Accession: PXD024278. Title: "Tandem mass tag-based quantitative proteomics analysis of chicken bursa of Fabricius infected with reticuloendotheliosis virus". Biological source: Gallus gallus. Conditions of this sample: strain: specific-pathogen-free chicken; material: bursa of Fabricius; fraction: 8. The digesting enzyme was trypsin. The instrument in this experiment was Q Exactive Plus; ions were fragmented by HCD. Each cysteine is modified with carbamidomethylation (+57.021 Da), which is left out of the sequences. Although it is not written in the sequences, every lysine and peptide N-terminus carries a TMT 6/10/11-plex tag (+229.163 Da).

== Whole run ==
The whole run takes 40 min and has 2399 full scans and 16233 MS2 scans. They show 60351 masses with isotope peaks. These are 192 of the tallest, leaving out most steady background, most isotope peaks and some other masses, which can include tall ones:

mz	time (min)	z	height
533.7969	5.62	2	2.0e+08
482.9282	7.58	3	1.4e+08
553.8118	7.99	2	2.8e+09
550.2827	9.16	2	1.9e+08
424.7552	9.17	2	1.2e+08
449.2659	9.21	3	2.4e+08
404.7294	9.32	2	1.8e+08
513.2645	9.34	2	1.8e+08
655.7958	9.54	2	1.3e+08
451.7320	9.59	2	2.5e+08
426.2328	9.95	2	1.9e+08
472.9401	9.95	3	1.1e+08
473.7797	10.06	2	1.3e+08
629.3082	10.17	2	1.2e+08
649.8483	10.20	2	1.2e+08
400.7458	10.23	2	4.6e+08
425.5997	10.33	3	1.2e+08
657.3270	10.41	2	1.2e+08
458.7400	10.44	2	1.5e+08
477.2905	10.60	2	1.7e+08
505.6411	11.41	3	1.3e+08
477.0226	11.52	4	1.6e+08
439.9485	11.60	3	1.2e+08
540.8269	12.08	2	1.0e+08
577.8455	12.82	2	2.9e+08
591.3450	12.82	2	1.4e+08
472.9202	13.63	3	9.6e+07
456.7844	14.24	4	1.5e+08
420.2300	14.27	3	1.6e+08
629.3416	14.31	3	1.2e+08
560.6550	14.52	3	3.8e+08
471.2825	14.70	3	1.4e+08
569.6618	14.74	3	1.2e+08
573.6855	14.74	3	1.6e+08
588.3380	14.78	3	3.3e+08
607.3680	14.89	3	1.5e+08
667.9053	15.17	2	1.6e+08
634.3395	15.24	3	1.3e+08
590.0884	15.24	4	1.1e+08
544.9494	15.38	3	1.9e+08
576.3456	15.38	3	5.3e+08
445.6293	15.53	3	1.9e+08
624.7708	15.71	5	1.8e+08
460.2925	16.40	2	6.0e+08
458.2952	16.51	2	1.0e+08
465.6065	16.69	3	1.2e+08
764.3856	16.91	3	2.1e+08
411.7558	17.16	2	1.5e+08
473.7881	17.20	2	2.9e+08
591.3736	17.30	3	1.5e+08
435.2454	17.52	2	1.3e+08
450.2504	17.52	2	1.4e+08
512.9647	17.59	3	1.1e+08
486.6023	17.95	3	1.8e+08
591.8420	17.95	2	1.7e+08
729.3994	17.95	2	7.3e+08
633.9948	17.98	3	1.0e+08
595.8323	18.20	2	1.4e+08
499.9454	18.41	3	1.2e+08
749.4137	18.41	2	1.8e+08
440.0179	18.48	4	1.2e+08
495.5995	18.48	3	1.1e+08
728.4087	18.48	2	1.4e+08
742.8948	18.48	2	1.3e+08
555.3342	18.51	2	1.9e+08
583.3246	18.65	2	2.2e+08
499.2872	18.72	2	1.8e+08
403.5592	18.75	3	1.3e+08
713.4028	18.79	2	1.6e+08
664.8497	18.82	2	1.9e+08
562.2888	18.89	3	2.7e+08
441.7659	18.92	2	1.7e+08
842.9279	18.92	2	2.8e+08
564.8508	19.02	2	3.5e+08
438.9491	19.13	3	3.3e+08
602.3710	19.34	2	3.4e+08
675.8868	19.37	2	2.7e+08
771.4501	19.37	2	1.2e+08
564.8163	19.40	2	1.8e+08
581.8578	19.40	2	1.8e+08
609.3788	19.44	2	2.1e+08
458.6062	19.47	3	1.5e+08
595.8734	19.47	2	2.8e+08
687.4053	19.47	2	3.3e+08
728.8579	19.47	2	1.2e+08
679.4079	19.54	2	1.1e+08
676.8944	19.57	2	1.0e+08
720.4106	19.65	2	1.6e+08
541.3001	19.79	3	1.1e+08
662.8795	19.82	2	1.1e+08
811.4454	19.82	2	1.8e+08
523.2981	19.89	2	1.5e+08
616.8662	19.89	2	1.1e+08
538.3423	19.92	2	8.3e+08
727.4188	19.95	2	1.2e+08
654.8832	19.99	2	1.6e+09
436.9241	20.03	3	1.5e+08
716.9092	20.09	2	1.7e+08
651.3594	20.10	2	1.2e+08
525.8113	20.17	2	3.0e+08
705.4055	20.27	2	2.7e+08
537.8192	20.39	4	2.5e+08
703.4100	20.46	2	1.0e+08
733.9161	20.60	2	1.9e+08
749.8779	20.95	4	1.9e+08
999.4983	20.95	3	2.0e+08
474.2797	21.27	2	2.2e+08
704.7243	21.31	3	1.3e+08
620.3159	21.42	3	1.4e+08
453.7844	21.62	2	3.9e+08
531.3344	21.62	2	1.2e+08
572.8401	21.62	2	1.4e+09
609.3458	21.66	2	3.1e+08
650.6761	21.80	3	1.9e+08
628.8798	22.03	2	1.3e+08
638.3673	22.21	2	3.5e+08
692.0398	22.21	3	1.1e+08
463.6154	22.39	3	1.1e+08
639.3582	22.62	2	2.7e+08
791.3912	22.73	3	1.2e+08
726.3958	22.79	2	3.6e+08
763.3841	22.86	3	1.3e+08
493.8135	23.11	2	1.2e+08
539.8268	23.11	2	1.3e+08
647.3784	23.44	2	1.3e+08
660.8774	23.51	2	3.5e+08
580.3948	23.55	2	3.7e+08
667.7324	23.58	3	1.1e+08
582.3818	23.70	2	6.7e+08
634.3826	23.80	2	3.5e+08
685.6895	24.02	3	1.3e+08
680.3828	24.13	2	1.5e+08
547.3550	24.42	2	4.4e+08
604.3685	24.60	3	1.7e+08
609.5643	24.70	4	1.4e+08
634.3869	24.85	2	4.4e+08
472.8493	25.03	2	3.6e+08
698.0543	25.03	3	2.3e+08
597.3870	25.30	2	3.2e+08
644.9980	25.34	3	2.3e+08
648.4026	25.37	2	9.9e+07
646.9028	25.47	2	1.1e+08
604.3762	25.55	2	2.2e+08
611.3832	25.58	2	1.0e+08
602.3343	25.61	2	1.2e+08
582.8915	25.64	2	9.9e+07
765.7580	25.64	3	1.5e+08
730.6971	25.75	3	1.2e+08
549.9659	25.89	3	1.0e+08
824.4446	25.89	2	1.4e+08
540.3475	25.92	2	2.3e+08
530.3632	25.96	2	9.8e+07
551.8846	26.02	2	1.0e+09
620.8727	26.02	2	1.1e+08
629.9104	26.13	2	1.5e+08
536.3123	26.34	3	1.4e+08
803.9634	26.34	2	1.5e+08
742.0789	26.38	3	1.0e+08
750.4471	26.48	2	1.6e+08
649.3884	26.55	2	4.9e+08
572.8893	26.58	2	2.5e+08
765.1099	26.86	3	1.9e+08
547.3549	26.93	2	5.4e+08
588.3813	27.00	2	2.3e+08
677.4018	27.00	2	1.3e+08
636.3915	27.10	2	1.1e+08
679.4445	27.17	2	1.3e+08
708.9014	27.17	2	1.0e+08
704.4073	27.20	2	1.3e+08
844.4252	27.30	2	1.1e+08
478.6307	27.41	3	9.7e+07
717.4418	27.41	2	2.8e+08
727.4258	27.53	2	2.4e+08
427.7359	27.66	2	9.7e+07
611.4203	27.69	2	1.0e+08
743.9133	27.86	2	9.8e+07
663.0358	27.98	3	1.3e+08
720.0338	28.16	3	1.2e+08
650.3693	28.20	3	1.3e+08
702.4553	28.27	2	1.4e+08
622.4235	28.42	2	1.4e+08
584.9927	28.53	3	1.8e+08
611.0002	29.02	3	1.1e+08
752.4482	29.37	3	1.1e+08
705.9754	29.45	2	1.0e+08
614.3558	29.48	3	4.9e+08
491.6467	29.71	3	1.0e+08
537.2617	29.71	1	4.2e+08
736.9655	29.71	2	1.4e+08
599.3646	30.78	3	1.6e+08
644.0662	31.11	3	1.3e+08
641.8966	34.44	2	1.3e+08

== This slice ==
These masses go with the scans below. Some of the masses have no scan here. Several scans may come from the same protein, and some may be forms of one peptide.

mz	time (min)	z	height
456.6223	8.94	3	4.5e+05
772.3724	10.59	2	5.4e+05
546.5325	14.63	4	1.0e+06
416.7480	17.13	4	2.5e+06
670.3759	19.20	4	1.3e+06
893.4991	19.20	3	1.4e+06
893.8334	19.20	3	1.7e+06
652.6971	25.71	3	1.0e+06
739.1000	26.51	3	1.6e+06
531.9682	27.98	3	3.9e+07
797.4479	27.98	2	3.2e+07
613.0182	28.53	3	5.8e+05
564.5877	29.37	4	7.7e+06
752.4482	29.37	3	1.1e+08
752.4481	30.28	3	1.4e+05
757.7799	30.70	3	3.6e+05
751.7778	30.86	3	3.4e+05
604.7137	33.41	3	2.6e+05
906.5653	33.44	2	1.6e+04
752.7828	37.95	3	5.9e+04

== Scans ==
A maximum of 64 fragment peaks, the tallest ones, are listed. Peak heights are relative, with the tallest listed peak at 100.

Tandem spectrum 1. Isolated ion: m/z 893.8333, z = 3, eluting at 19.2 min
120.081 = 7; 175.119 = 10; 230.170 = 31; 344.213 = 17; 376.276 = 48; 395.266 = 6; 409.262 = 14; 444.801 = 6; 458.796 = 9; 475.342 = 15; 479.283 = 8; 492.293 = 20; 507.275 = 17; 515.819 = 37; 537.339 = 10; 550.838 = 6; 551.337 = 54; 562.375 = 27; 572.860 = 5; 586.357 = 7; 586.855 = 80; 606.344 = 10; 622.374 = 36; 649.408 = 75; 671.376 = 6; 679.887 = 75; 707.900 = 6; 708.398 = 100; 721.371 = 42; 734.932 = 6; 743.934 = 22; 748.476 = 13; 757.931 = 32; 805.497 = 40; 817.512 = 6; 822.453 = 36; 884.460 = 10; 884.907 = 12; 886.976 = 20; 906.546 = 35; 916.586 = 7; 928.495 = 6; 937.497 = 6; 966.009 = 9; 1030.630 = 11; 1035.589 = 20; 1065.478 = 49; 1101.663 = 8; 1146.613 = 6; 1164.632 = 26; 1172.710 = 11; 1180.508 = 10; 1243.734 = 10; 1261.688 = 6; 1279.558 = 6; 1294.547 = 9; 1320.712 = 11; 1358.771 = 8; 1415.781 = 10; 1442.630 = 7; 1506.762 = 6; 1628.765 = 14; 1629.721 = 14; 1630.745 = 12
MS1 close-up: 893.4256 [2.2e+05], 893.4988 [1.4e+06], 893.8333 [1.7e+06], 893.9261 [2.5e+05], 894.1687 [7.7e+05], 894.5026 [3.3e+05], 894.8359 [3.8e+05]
Proposed sequence: KTEVNAAADGVEETGVSSVK selected as M+1, 0.99
Interpreted peaks:
230.170 tag ion
376.276 y1
409.262 b3(2+)
458.796 b4(2+)
475.342 y2
515.819 b5(2+)
551.337 b6(2+)
562.375 y3
586.855 b7(2+)
622.374 b8(2+)
649.408 y4
671.376 b9-NH3(2+)
679.887 b9(2+)
708.398 b10(2+)
748.476 y5
757.931 b11(2+)
805.497 y6
817.512 b3
822.453 b12(2+)
886.976 b13(2+)
906.546 y7
916.586 b4
928.495 b14-H2O(2+)
937.497 b14(2+)
966.009 b15(2+)
1030.630 b5
1035.589 y8
1101.663 b6
1146.613 y9-H2O
1164.632 y9
1172.710 b7
1243.734 b8
1320.712 y11
1358.771 b9
1415.781 b10

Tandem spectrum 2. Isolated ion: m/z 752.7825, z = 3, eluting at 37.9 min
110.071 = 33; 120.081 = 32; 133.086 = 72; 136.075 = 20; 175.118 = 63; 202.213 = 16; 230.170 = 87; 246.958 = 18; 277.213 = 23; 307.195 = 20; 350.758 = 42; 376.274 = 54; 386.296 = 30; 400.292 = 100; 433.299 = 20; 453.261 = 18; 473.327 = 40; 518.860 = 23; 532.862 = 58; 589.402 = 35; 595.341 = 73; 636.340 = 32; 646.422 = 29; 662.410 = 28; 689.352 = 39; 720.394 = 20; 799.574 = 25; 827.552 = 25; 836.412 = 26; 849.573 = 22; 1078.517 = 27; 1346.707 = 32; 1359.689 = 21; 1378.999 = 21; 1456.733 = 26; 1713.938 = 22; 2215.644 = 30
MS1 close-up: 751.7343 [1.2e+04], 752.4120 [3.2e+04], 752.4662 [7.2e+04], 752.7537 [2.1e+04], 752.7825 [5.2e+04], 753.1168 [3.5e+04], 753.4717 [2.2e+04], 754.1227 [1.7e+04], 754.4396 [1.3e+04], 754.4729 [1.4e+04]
Proposed sequence: LKVPPAINQFSQALDR selected as M+1, 0.99
Interpreted peaks:
120.081 imm F
175.118 y1
230.170 tag ion
350.758 b2(2+)
400.292 b3(2+)
532.862 b6(2+)
589.402 b7(2+)
646.422 b8(2+)
689.352 y6
799.574 b3
836.412 y7
1078.517 y9
1359.689 y12
1456.733 y13

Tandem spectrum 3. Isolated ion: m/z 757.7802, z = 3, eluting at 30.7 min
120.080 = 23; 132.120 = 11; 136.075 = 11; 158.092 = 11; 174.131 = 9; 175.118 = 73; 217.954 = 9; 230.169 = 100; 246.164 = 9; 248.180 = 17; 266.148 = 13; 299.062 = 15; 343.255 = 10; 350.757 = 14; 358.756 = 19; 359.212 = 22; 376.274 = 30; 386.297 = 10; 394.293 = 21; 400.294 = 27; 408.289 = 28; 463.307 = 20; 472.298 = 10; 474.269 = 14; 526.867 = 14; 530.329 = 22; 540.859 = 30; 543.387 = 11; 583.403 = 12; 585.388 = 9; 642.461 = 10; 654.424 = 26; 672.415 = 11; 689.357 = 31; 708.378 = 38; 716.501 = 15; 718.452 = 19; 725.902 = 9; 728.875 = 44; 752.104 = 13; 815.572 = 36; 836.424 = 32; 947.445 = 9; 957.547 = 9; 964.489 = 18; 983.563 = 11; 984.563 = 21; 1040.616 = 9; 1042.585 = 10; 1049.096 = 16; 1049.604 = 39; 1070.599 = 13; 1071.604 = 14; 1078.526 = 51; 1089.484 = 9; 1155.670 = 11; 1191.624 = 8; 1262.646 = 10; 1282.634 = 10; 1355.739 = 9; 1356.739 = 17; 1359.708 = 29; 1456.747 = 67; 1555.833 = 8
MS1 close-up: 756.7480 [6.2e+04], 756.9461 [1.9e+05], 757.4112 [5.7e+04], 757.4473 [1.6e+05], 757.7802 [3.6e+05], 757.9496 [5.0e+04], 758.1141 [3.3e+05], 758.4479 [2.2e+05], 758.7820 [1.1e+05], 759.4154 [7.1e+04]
Proposed sequence: no peptide assigned

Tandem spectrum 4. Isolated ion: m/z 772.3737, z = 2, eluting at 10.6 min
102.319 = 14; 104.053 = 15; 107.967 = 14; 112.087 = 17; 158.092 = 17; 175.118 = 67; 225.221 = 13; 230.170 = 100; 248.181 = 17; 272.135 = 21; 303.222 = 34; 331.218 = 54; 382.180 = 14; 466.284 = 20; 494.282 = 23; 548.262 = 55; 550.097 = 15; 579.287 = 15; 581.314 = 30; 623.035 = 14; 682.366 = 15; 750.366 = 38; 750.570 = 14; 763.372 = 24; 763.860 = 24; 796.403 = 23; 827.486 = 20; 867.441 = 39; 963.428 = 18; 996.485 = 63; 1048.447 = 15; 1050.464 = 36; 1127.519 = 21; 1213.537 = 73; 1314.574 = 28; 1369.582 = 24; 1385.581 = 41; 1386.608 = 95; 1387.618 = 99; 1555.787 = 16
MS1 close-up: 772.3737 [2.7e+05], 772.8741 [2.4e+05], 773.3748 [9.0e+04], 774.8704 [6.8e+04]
Proposed sequence: TYSTNAEMQNR, 0.99
Interpreted peaks:
104.053 imm M
112.087 imm R-NH3
158.092 y1-NH3
175.118 y1
230.170 tag ion
272.135 y2-NH3
303.222 a1
331.218 b1
466.284 a2
494.282 b2
548.262 y4
581.314 b3
682.366 b4
763.372 parent-H2O(2+)
763.860 parent-NH3(2+)
796.403 b5
867.441 b6
963.428 y8
996.485 b7
1050.464 y9
1127.519 b8
1213.537 y10

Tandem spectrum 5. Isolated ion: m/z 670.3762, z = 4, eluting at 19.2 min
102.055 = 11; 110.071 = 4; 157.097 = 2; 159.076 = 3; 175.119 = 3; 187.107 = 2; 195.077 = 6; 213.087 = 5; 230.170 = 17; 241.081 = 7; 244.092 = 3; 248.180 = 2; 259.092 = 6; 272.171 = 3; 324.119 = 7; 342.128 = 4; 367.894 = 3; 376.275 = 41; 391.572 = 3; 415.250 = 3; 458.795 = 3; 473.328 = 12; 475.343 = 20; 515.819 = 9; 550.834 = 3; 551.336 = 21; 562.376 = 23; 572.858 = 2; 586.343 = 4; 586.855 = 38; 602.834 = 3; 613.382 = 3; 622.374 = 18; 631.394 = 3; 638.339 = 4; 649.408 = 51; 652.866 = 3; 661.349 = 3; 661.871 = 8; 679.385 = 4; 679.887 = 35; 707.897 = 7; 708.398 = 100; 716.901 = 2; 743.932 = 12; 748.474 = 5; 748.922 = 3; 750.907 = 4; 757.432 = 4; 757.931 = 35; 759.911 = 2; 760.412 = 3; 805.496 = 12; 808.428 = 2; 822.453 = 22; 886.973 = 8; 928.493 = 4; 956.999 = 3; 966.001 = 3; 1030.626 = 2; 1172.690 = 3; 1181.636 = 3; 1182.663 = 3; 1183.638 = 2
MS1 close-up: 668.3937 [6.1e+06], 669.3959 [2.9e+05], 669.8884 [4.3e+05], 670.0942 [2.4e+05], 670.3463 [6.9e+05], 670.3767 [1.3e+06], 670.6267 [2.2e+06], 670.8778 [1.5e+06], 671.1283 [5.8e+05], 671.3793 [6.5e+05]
Proposed sequence: KTEVNAAADGVEETGVSSVK, 0.99
Interpreted peaks:
102.055 imm E
157.097 internal GV
159.076 internal TG
187.107 internal VS
230.170 tag ion
241.081 internal EE-H2O
244.092 internal ADG
259.092 internal EE
376.275 y1
458.795 b4(2+)
475.343 y2
515.819 b5(2+)
551.336 b6(2+)
562.376 y3
586.855 b7(2+)
622.374 b8(2+)
631.394 y4-H2O
649.408 y4
679.887 b9(2+)
708.398 b10(2+)
748.474 y5
748.922 b11-H2O(2+)
757.931 b11(2+)
805.496 y6
822.453 b12(2+)
886.973 b13(2+)
928.493 b14-H2O(2+)
956.999 b15-H2O(2+)
966.001 b15(2+)
1030.626 b5

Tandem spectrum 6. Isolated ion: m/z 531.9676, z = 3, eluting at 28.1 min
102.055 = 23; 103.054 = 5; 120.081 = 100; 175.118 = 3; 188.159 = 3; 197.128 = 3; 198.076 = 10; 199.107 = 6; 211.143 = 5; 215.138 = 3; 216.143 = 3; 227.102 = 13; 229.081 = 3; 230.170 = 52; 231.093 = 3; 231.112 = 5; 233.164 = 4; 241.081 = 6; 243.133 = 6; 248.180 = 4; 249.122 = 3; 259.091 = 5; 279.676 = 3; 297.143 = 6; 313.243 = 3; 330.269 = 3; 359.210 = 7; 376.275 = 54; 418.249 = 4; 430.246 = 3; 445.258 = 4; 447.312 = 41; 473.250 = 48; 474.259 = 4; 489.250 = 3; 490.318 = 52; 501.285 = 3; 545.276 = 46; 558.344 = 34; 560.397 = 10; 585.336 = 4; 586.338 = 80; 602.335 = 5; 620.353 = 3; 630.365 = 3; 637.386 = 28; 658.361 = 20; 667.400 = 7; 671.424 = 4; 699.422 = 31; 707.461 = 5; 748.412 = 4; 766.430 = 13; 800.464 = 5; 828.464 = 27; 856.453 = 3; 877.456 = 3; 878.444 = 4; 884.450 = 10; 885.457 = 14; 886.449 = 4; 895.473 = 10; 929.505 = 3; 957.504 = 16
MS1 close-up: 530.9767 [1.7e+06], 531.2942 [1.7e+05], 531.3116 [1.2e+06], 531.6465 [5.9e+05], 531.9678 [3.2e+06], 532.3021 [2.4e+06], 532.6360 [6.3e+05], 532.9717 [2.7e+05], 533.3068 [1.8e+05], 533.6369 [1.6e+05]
Proposed sequence: ENILEEFNK, 0.99
Interpreted peaks:
102.055 imm E
120.081 imm F
215.138 internal LE-CO
230.170 tag ion
241.081 internal EE-H2O
243.133 internal LE
259.091 internal EE
359.210 b1
376.275 y1
445.258 a2
473.250 b2
490.318 y2
558.344 a3
586.338 b3
620.353 y3-NH3
637.386 y3
671.424 a4
699.422 b4
748.412 y4-H2O
766.430 y4
800.464 a5
828.464 b5
877.456 y5-H2O
878.444 y5-NH3
895.473 y5
929.505 a6
957.504 b6

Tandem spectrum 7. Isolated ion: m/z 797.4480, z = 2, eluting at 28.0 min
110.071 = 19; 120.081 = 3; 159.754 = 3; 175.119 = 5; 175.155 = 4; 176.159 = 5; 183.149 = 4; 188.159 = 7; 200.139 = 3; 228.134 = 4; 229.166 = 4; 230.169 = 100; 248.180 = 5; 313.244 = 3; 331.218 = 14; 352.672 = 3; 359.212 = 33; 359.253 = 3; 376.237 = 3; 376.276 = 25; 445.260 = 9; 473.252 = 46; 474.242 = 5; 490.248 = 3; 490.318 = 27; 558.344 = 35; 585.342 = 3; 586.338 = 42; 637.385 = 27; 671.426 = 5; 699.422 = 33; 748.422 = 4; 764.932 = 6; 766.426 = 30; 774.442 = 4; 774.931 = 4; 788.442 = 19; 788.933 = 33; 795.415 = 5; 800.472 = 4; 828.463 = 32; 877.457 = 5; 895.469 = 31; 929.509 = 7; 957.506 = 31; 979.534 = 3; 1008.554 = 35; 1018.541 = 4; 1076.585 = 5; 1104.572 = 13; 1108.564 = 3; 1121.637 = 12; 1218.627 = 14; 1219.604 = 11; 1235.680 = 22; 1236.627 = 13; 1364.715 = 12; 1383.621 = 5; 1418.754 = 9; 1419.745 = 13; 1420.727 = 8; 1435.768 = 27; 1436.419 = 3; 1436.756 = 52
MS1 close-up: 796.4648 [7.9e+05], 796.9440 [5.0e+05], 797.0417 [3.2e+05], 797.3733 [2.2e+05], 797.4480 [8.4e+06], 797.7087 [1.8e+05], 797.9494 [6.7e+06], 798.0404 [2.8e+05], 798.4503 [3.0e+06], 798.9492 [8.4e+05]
The same neutral mass as scan 6, in a different charge state and at about the same time. Recurring here: that scan's b4, b5, b6, y1, y2, y3, y4 and y5.
Proposed sequence: ENILEEFNK, 0.99
Interpreted peaks:
120.081 imm F
200.139 internal NI-CO
228.134 internal NI
230.169 tag ion
331.218 a1
359.212 b1
376.276 y1
445.260 a2
473.252 b2
490.318 y2
558.344 a3
586.338 b3
637.385 y3
671.426 a4
699.422 b4
748.422 y4-H2O
766.426 y4
788.442 parent-H2O(2+)
788.933 parent-NH3(2+)
800.472 a5
828.463 b5
877.457 y5-H2O
895.469 y5
929.509 a6
957.506 b6
1008.554 y6
1076.585 a7
1104.572 b7
1121.637 y7
1218.627 b8
1235.680 y8

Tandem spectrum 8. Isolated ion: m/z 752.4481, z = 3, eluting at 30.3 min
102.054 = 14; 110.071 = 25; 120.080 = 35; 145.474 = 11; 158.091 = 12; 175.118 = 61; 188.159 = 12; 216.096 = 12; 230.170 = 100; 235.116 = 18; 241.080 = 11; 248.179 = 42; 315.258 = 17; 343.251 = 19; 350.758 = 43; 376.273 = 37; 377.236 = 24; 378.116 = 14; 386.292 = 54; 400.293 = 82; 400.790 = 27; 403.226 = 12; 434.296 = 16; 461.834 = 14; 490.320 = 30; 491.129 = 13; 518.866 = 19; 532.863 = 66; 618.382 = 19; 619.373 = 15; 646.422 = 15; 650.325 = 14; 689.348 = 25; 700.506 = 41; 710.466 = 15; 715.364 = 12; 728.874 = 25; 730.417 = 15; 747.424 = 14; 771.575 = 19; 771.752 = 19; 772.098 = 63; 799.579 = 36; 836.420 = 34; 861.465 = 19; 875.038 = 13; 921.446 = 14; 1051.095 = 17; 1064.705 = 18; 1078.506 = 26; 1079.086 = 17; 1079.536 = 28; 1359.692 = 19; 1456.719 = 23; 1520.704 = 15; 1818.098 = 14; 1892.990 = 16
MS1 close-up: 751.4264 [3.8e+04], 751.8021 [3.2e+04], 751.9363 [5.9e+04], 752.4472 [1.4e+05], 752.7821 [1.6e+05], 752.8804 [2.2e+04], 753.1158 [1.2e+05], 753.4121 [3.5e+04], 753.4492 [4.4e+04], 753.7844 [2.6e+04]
Proposed sequence: LKVPPAINQFSQALDR, 0.99
Interpreted peaks:
120.080 imm F
158.091 y1-NH3
175.118 y1
216.096 internal SQ
230.170 tag ion
315.258 a1
343.251 b1
350.758 b2(2+)
400.293 b3(2+)
403.226 y3
532.863 b6(2+)
646.422 b8(2+)
689.348 y6
700.506 b2
710.466 b9(2+)
728.874 y13(2+)
771.575 a3
799.579 b3
836.420 y7
1064.705 b6
1078.506 y9
1359.692 y12
1456.719 y13

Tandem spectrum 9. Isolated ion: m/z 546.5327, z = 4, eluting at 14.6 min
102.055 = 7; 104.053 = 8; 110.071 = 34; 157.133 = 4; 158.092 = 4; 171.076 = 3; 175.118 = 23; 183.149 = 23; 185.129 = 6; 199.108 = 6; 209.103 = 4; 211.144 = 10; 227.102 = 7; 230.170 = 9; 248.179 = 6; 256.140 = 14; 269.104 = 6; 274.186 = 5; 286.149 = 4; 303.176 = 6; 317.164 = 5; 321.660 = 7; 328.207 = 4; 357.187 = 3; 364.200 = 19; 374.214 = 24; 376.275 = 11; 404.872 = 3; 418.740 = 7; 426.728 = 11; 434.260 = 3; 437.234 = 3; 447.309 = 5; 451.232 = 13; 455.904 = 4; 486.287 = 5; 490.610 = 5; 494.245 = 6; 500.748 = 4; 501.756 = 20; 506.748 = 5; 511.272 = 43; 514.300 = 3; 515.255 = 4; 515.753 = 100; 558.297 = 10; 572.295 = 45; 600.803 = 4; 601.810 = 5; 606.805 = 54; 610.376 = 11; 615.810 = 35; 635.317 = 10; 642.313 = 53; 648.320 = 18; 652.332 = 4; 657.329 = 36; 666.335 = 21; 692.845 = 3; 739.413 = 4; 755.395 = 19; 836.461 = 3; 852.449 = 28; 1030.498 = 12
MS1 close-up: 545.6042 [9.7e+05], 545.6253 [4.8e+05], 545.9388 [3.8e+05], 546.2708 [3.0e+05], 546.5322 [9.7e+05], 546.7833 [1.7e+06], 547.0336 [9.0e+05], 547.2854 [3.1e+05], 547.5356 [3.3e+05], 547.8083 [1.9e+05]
Proposed sequence: RPEDSSELSTPIMHAQR, 0.99
Interpreted peaks:
102.055 imm E
104.053 imm M
110.071 imm H
158.092 y1-NH3
175.118 y1
183.149 internal PI-CO
199.108 internal TP
209.103 internal HA
211.144 internal PI
227.102 internal PE
230.170 tag ion
256.140 y4(2+)
269.104 internal MH
286.149 y2-NH3
303.176 y2
321.660 y5(2+)
357.187 y3-NH3
364.200 b4(2+)
374.214 y3
426.728 y7(2+)
451.232 b6(2+)
494.245 y4-NH3
506.748 b7-H2O(2+)
511.272 y4
515.753 b7(2+)
572.295 b8(2+)
606.805 b9-H2O(2+)
615.810 b9(2+)
642.313 y5
657.329 b10-H2O(2+)
666.335 b10(2+)
755.395 y6
852.449 y7
1030.498 b7

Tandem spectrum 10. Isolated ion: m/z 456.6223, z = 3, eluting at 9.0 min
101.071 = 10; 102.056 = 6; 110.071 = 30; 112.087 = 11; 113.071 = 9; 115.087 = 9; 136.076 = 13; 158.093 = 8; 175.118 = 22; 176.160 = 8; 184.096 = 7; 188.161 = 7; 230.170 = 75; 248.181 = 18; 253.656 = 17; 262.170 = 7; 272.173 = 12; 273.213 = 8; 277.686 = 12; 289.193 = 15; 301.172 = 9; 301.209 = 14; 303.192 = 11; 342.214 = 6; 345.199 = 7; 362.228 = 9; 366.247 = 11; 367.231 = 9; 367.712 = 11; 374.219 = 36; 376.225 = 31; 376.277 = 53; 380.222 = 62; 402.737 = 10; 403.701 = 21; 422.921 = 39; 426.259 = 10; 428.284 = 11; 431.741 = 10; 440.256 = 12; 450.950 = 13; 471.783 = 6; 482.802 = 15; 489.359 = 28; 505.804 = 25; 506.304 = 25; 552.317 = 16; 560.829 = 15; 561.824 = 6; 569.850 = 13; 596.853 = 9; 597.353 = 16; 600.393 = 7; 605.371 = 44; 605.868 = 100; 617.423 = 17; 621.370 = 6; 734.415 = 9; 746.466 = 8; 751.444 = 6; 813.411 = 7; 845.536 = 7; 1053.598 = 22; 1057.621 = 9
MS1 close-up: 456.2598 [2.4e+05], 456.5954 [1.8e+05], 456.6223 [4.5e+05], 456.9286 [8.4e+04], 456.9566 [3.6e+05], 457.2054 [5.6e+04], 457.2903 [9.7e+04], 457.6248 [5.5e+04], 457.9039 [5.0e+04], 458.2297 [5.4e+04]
Proposed sequence: HRVEQLK, 0.99
Interpreted peaks:
101.071 imm Q
102.056 imm E
110.071 imm H
112.087 imm R-NH3
230.170 tag ion
253.656 b2-NH3(2+)
262.170 b2(2+)
303.192 b3-NH3(2+)
367.231 b1
367.712 b4-NH3(2+)
376.225 b4(2+)
376.277 y1
431.741 b5-NH3(2+)
440.256 b5(2+)
450.950 parent-NH3(3+)
489.359 y2
506.304 b2-NH3
600.393 y3-NH3
605.371 b3-NH3
617.423 y3
734.415 b4-NH3
746.466 y4
751.444 b4
845.536 y5

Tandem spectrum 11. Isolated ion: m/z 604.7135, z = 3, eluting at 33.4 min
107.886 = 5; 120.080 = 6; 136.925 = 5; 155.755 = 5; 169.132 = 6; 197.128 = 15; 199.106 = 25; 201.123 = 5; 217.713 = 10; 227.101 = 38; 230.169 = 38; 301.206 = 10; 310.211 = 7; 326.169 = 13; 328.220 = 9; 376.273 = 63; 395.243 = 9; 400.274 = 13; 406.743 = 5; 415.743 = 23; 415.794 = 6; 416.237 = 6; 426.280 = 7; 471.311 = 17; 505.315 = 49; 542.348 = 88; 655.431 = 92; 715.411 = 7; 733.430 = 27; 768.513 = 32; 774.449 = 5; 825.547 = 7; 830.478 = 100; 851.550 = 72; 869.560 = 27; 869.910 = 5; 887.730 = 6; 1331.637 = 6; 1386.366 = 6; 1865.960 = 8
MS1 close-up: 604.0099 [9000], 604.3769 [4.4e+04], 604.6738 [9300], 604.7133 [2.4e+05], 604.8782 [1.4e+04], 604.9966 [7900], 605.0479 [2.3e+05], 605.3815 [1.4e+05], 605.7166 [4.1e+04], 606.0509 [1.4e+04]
Proposed sequence: AVAALLTIPEVEK, 0.99
Interpreted peaks:
199.106 internal PE-CO
227.101 internal PE
230.169 tag ion
301.206 b1
310.211 internal LLT-H2O
326.169 internal PEV
328.220 internal LLT
376.273 y1
400.274 b2
415.743 y5(2+)
471.311 b3
505.315 y2
542.348 b4
655.431 b5
715.411 y4-H2O
733.430 y4
768.513 b6
830.478 y5
851.550 b7-H2O
869.560 b7

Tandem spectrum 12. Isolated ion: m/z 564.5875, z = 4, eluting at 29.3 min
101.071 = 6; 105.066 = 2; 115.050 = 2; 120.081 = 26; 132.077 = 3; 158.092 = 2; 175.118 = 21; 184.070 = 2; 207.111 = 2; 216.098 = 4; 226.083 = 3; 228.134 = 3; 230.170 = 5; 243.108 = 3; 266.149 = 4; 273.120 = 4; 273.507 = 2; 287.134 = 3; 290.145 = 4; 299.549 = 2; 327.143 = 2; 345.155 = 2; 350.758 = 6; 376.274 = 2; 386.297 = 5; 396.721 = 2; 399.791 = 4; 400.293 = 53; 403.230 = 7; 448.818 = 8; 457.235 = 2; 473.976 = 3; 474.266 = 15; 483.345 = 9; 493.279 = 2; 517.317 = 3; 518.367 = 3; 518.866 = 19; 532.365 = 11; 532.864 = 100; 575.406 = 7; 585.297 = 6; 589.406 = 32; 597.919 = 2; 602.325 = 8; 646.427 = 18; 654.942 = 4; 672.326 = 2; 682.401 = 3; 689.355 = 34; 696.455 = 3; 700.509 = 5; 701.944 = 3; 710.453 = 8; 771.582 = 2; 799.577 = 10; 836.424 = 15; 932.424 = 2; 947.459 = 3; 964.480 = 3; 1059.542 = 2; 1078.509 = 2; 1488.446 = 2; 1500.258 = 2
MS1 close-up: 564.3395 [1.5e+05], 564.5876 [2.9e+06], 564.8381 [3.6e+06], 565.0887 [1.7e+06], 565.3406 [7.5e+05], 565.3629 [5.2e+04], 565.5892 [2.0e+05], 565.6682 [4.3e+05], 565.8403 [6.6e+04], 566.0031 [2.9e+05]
The same neutral mass as scan 8, at another charge. The peaks in common include that scan's b3(2+), b6(2+), b8(2+), b9(2+), y1, y3, y6 and y7.
Proposed sequence: LKVPPAINQFSQALDR, 0.99
Interpreted peaks:
101.071 imm Q
120.081 imm F
158.092 y1-NH3
175.118 y1
216.098 internal SQ
228.134 internal IN
230.170 tag ion
243.108 internal NQ
266.149 internal PPA
273.120 y2-NH3
287.134 internal SQA
290.145 y2
350.758 b2(2+)
400.293 b3(2+)
403.230 y3
448.818 b4(2+)
457.235 y4-NH3
474.266 y4
493.279 internal PPAIN
532.864 b6(2+)
585.297 y5-NH3
589.406 b7(2+)
602.325 y5
646.427 b8(2+)
672.326 y6-NH3
689.355 y6
700.509 b2
701.944 b9-NH3(2+)
710.453 b9(2+)
771.582 a3
799.577 b3
836.424 y7
947.459 y8-NH3
964.480 y8

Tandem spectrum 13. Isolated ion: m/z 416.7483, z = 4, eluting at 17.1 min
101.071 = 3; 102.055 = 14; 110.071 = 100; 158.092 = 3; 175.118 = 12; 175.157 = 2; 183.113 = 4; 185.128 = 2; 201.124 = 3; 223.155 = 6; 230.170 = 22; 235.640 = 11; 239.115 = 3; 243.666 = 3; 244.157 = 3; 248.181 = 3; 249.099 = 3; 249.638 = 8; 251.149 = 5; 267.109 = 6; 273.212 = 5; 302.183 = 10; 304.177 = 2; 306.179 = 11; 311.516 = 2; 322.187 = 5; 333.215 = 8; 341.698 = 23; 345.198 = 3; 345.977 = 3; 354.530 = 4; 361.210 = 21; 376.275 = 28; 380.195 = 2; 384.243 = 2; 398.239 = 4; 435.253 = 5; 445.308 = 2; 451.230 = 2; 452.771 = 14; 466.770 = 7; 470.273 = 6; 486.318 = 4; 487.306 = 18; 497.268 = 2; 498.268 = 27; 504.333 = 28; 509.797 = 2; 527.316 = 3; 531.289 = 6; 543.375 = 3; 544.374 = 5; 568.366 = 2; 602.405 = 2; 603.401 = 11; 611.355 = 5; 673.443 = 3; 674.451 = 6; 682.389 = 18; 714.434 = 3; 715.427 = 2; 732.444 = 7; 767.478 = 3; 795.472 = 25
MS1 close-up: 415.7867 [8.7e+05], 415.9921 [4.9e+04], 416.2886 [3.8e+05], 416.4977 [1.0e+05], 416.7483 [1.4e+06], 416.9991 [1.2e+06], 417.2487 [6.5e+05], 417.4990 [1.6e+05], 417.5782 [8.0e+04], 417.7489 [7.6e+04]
Proposed sequence: MHLALHEVQK, 0.99
Interpreted peaks:
101.071 imm Q
102.055 imm E
110.071 imm H
185.128 internal LA
223.155 internal HL-CO
230.170 tag ion
239.115 internal HE-CO
244.157 y2-NH3(2+)
249.099 internal HE-H2O
249.638 b2(2+)
251.149 internal HL
267.109 internal HE
306.179 b3(2+)
311.516 b6(3+)
322.187 internal HLA
333.215 a1
341.698 b4(2+)
354.530 b7(3+)
361.210 b1
376.275 y1
380.195 internal LHE
398.239 b5(2+)
435.253 y5(2+)
451.230 internal ALHE
466.770 b6(2+)
470.273 a2
487.306 y2-NH3
498.268 b2
504.333 y2
527.316 y7(2+)
531.289 b7(2+)
603.401 y3
611.355 b3
682.389 b4
714.434 y4-H2O
732.444 y4
767.478 a5
795.472 b5

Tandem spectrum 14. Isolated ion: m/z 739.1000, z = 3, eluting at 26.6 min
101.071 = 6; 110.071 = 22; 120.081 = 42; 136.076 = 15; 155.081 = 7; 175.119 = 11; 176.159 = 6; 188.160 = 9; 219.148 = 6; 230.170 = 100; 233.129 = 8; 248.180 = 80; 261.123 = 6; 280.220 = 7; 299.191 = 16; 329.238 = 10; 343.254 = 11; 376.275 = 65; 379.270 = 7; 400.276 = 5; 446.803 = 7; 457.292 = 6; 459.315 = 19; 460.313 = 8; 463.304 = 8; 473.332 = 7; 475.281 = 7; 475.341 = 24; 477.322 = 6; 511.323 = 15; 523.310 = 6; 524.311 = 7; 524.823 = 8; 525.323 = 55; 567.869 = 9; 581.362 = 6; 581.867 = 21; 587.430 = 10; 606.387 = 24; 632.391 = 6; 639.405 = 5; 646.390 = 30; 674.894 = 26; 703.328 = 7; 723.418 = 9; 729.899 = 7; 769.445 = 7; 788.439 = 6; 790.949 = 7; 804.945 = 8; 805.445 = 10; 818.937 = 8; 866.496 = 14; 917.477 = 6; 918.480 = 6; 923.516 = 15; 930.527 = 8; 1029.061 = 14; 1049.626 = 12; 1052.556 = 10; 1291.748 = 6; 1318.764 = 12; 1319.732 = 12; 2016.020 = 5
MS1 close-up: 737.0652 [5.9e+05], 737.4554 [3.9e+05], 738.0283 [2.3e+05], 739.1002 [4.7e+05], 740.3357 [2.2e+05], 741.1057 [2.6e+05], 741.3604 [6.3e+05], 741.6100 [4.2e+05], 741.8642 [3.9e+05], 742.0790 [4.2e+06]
Proposed sequence: KIGYELEGPYMVK selected as M+1, 0.99
Interpreted peaks:
136.076 imm Y
230.170 tag ion
376.275 y1
379.270 b3(2+)
475.341 y2
525.323 b5(2+)
581.867 b6(2+)
587.430 b1
606.387 y3
646.390 b7(2+)
674.894 b8(2+)
723.418 b9(2+)
769.445 y4
804.945 b10(2+)
805.445 b10(2+) iso1
866.496 y5
923.516 y6
1049.626 b5
1052.556 y7
1291.748 b7

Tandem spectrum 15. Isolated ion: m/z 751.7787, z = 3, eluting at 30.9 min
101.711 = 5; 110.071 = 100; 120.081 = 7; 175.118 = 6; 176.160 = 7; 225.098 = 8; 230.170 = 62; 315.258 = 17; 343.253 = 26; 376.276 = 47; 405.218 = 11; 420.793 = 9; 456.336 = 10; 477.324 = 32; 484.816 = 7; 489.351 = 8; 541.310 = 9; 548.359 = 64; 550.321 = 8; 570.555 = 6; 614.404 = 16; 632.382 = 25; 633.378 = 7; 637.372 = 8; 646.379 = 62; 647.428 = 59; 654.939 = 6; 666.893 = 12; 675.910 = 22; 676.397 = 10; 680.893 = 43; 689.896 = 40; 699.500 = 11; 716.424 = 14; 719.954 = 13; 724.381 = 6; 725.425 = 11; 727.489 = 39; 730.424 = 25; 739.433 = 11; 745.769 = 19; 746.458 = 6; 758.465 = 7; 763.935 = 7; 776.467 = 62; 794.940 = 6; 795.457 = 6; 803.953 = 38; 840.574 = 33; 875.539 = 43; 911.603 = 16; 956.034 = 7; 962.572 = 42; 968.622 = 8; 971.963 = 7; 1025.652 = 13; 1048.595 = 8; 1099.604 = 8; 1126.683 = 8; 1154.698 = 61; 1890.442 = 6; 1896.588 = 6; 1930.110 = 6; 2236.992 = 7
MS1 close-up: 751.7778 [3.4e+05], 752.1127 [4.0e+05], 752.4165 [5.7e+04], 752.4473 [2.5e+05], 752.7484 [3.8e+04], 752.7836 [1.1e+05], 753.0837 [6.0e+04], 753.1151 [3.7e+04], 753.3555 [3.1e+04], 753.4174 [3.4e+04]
Proposed sequence: ILGTLLAGGEHSVEVATK, 0.99
Interpreted peaks:
110.071 imm H
225.098 internal HS
230.170 tag ion
315.258 a1
343.253 b1
376.276 y1
456.336 b2
477.324 y2
541.310 y8-H2O(2+)
548.359 y3
550.321 y8(2+)
614.404 b4
637.372 b11-H2O(2+)
646.379 b11(2+)
647.428 y4
680.893 b12-H2O(2+)
689.896 b12(2+)
727.489 b5
730.424 b13-H2O(2+)
739.433 b13(2+)
745.769 parent-H2O(3+)
758.465 y5-H2O
776.467 y5
794.940 b14-H2O(2+)
803.953 b14(2+)
840.574 b6
875.539 y6
911.603 b7
956.034 y17(2+)
962.572 y7
968.622 b8
1025.652 b9
1154.698 b10

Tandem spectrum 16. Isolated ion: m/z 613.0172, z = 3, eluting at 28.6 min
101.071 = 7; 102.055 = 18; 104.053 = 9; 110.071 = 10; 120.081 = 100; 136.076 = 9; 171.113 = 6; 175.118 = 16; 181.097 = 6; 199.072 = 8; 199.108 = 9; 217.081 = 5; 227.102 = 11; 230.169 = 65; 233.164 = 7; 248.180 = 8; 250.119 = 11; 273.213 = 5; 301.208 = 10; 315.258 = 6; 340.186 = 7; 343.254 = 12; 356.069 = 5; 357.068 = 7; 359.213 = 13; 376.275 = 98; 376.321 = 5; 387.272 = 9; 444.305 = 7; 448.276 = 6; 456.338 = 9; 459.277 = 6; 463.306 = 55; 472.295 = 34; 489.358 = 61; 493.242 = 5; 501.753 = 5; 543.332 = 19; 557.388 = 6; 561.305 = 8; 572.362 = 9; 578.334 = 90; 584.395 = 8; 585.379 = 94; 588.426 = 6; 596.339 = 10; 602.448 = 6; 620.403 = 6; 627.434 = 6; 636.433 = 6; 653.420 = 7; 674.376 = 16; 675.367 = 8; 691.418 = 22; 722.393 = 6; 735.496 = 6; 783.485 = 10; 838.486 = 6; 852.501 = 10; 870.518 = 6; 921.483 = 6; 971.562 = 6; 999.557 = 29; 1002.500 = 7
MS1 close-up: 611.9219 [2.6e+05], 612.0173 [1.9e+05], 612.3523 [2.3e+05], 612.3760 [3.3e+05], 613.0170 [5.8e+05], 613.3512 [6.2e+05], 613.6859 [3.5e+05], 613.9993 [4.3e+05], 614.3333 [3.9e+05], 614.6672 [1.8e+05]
Proposed sequence: none found

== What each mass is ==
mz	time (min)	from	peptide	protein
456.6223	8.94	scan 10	HRVEQLK	ELP3
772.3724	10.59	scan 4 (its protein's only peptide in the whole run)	TYSTNAEMQNR	Spermatogenesis-associated protein 2 PUB-like domain-containing protein (A0A8V0XWX1) (rests on one peptide)
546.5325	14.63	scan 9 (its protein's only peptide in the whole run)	RPEDSSELSTPIMHAQR	PIGT (rests on one peptide)
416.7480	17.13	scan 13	MHLALHEVQK	ZBTB11
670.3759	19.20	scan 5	KTEVNAAADGVEETGVSSVK	ZBTB11
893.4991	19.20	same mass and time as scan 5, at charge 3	KTEVNAAADGVEETGVSSVK	ZBTB11
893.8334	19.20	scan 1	KTEVNAAADGVEETGVSSVK selected as M+1	ZBTB11
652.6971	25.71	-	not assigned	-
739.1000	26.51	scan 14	KIGYELEGPYMVK selected as M+1	ELP3
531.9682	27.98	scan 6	ENILEEFNK	HNRNPR
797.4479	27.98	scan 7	ENILEEFNK	HNRNPR
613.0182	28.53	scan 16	not assigned	-
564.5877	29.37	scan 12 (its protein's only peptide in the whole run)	LKVPPAINQFSQALDR	RPL7A (rests on one peptide)
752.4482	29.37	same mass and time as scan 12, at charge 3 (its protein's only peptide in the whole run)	LKVPPAINQFSQALDR	RPL7A (rests on one peptide)
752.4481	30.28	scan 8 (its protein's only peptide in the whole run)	LKVPPAINQFSQALDR	RPL7A (rests on one peptide)
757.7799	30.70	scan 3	not assigned	-
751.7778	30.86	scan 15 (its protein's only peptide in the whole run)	ILGTLLAGGEHSVEVATK	AKR7A2 (rests on one peptide)
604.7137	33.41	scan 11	AVAALLTIPEVEK	a variant or close relative of CAND1
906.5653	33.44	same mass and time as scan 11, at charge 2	AVAALLTIPEVEK	a variant or close relative of CAND1
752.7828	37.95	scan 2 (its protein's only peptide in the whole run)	LKVPPAINQFSQALDR selected as M+1	RPL7A (rests on one peptide)

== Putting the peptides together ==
- Scans 1, 5 and 13: 2 peptides of Zinc finger and BTB domain-containing protein 11 (ZBTB11, A0A8V0XRC7). These scans cover residues 614-633 and 685-694 of its 1045 residues.
- Scans 10 and 14: 2 peptides of Elongator complex protein 3 (ELP3, Q5ZHS1). These scans cover residues 149-155 and 531-543 of its 546 residues.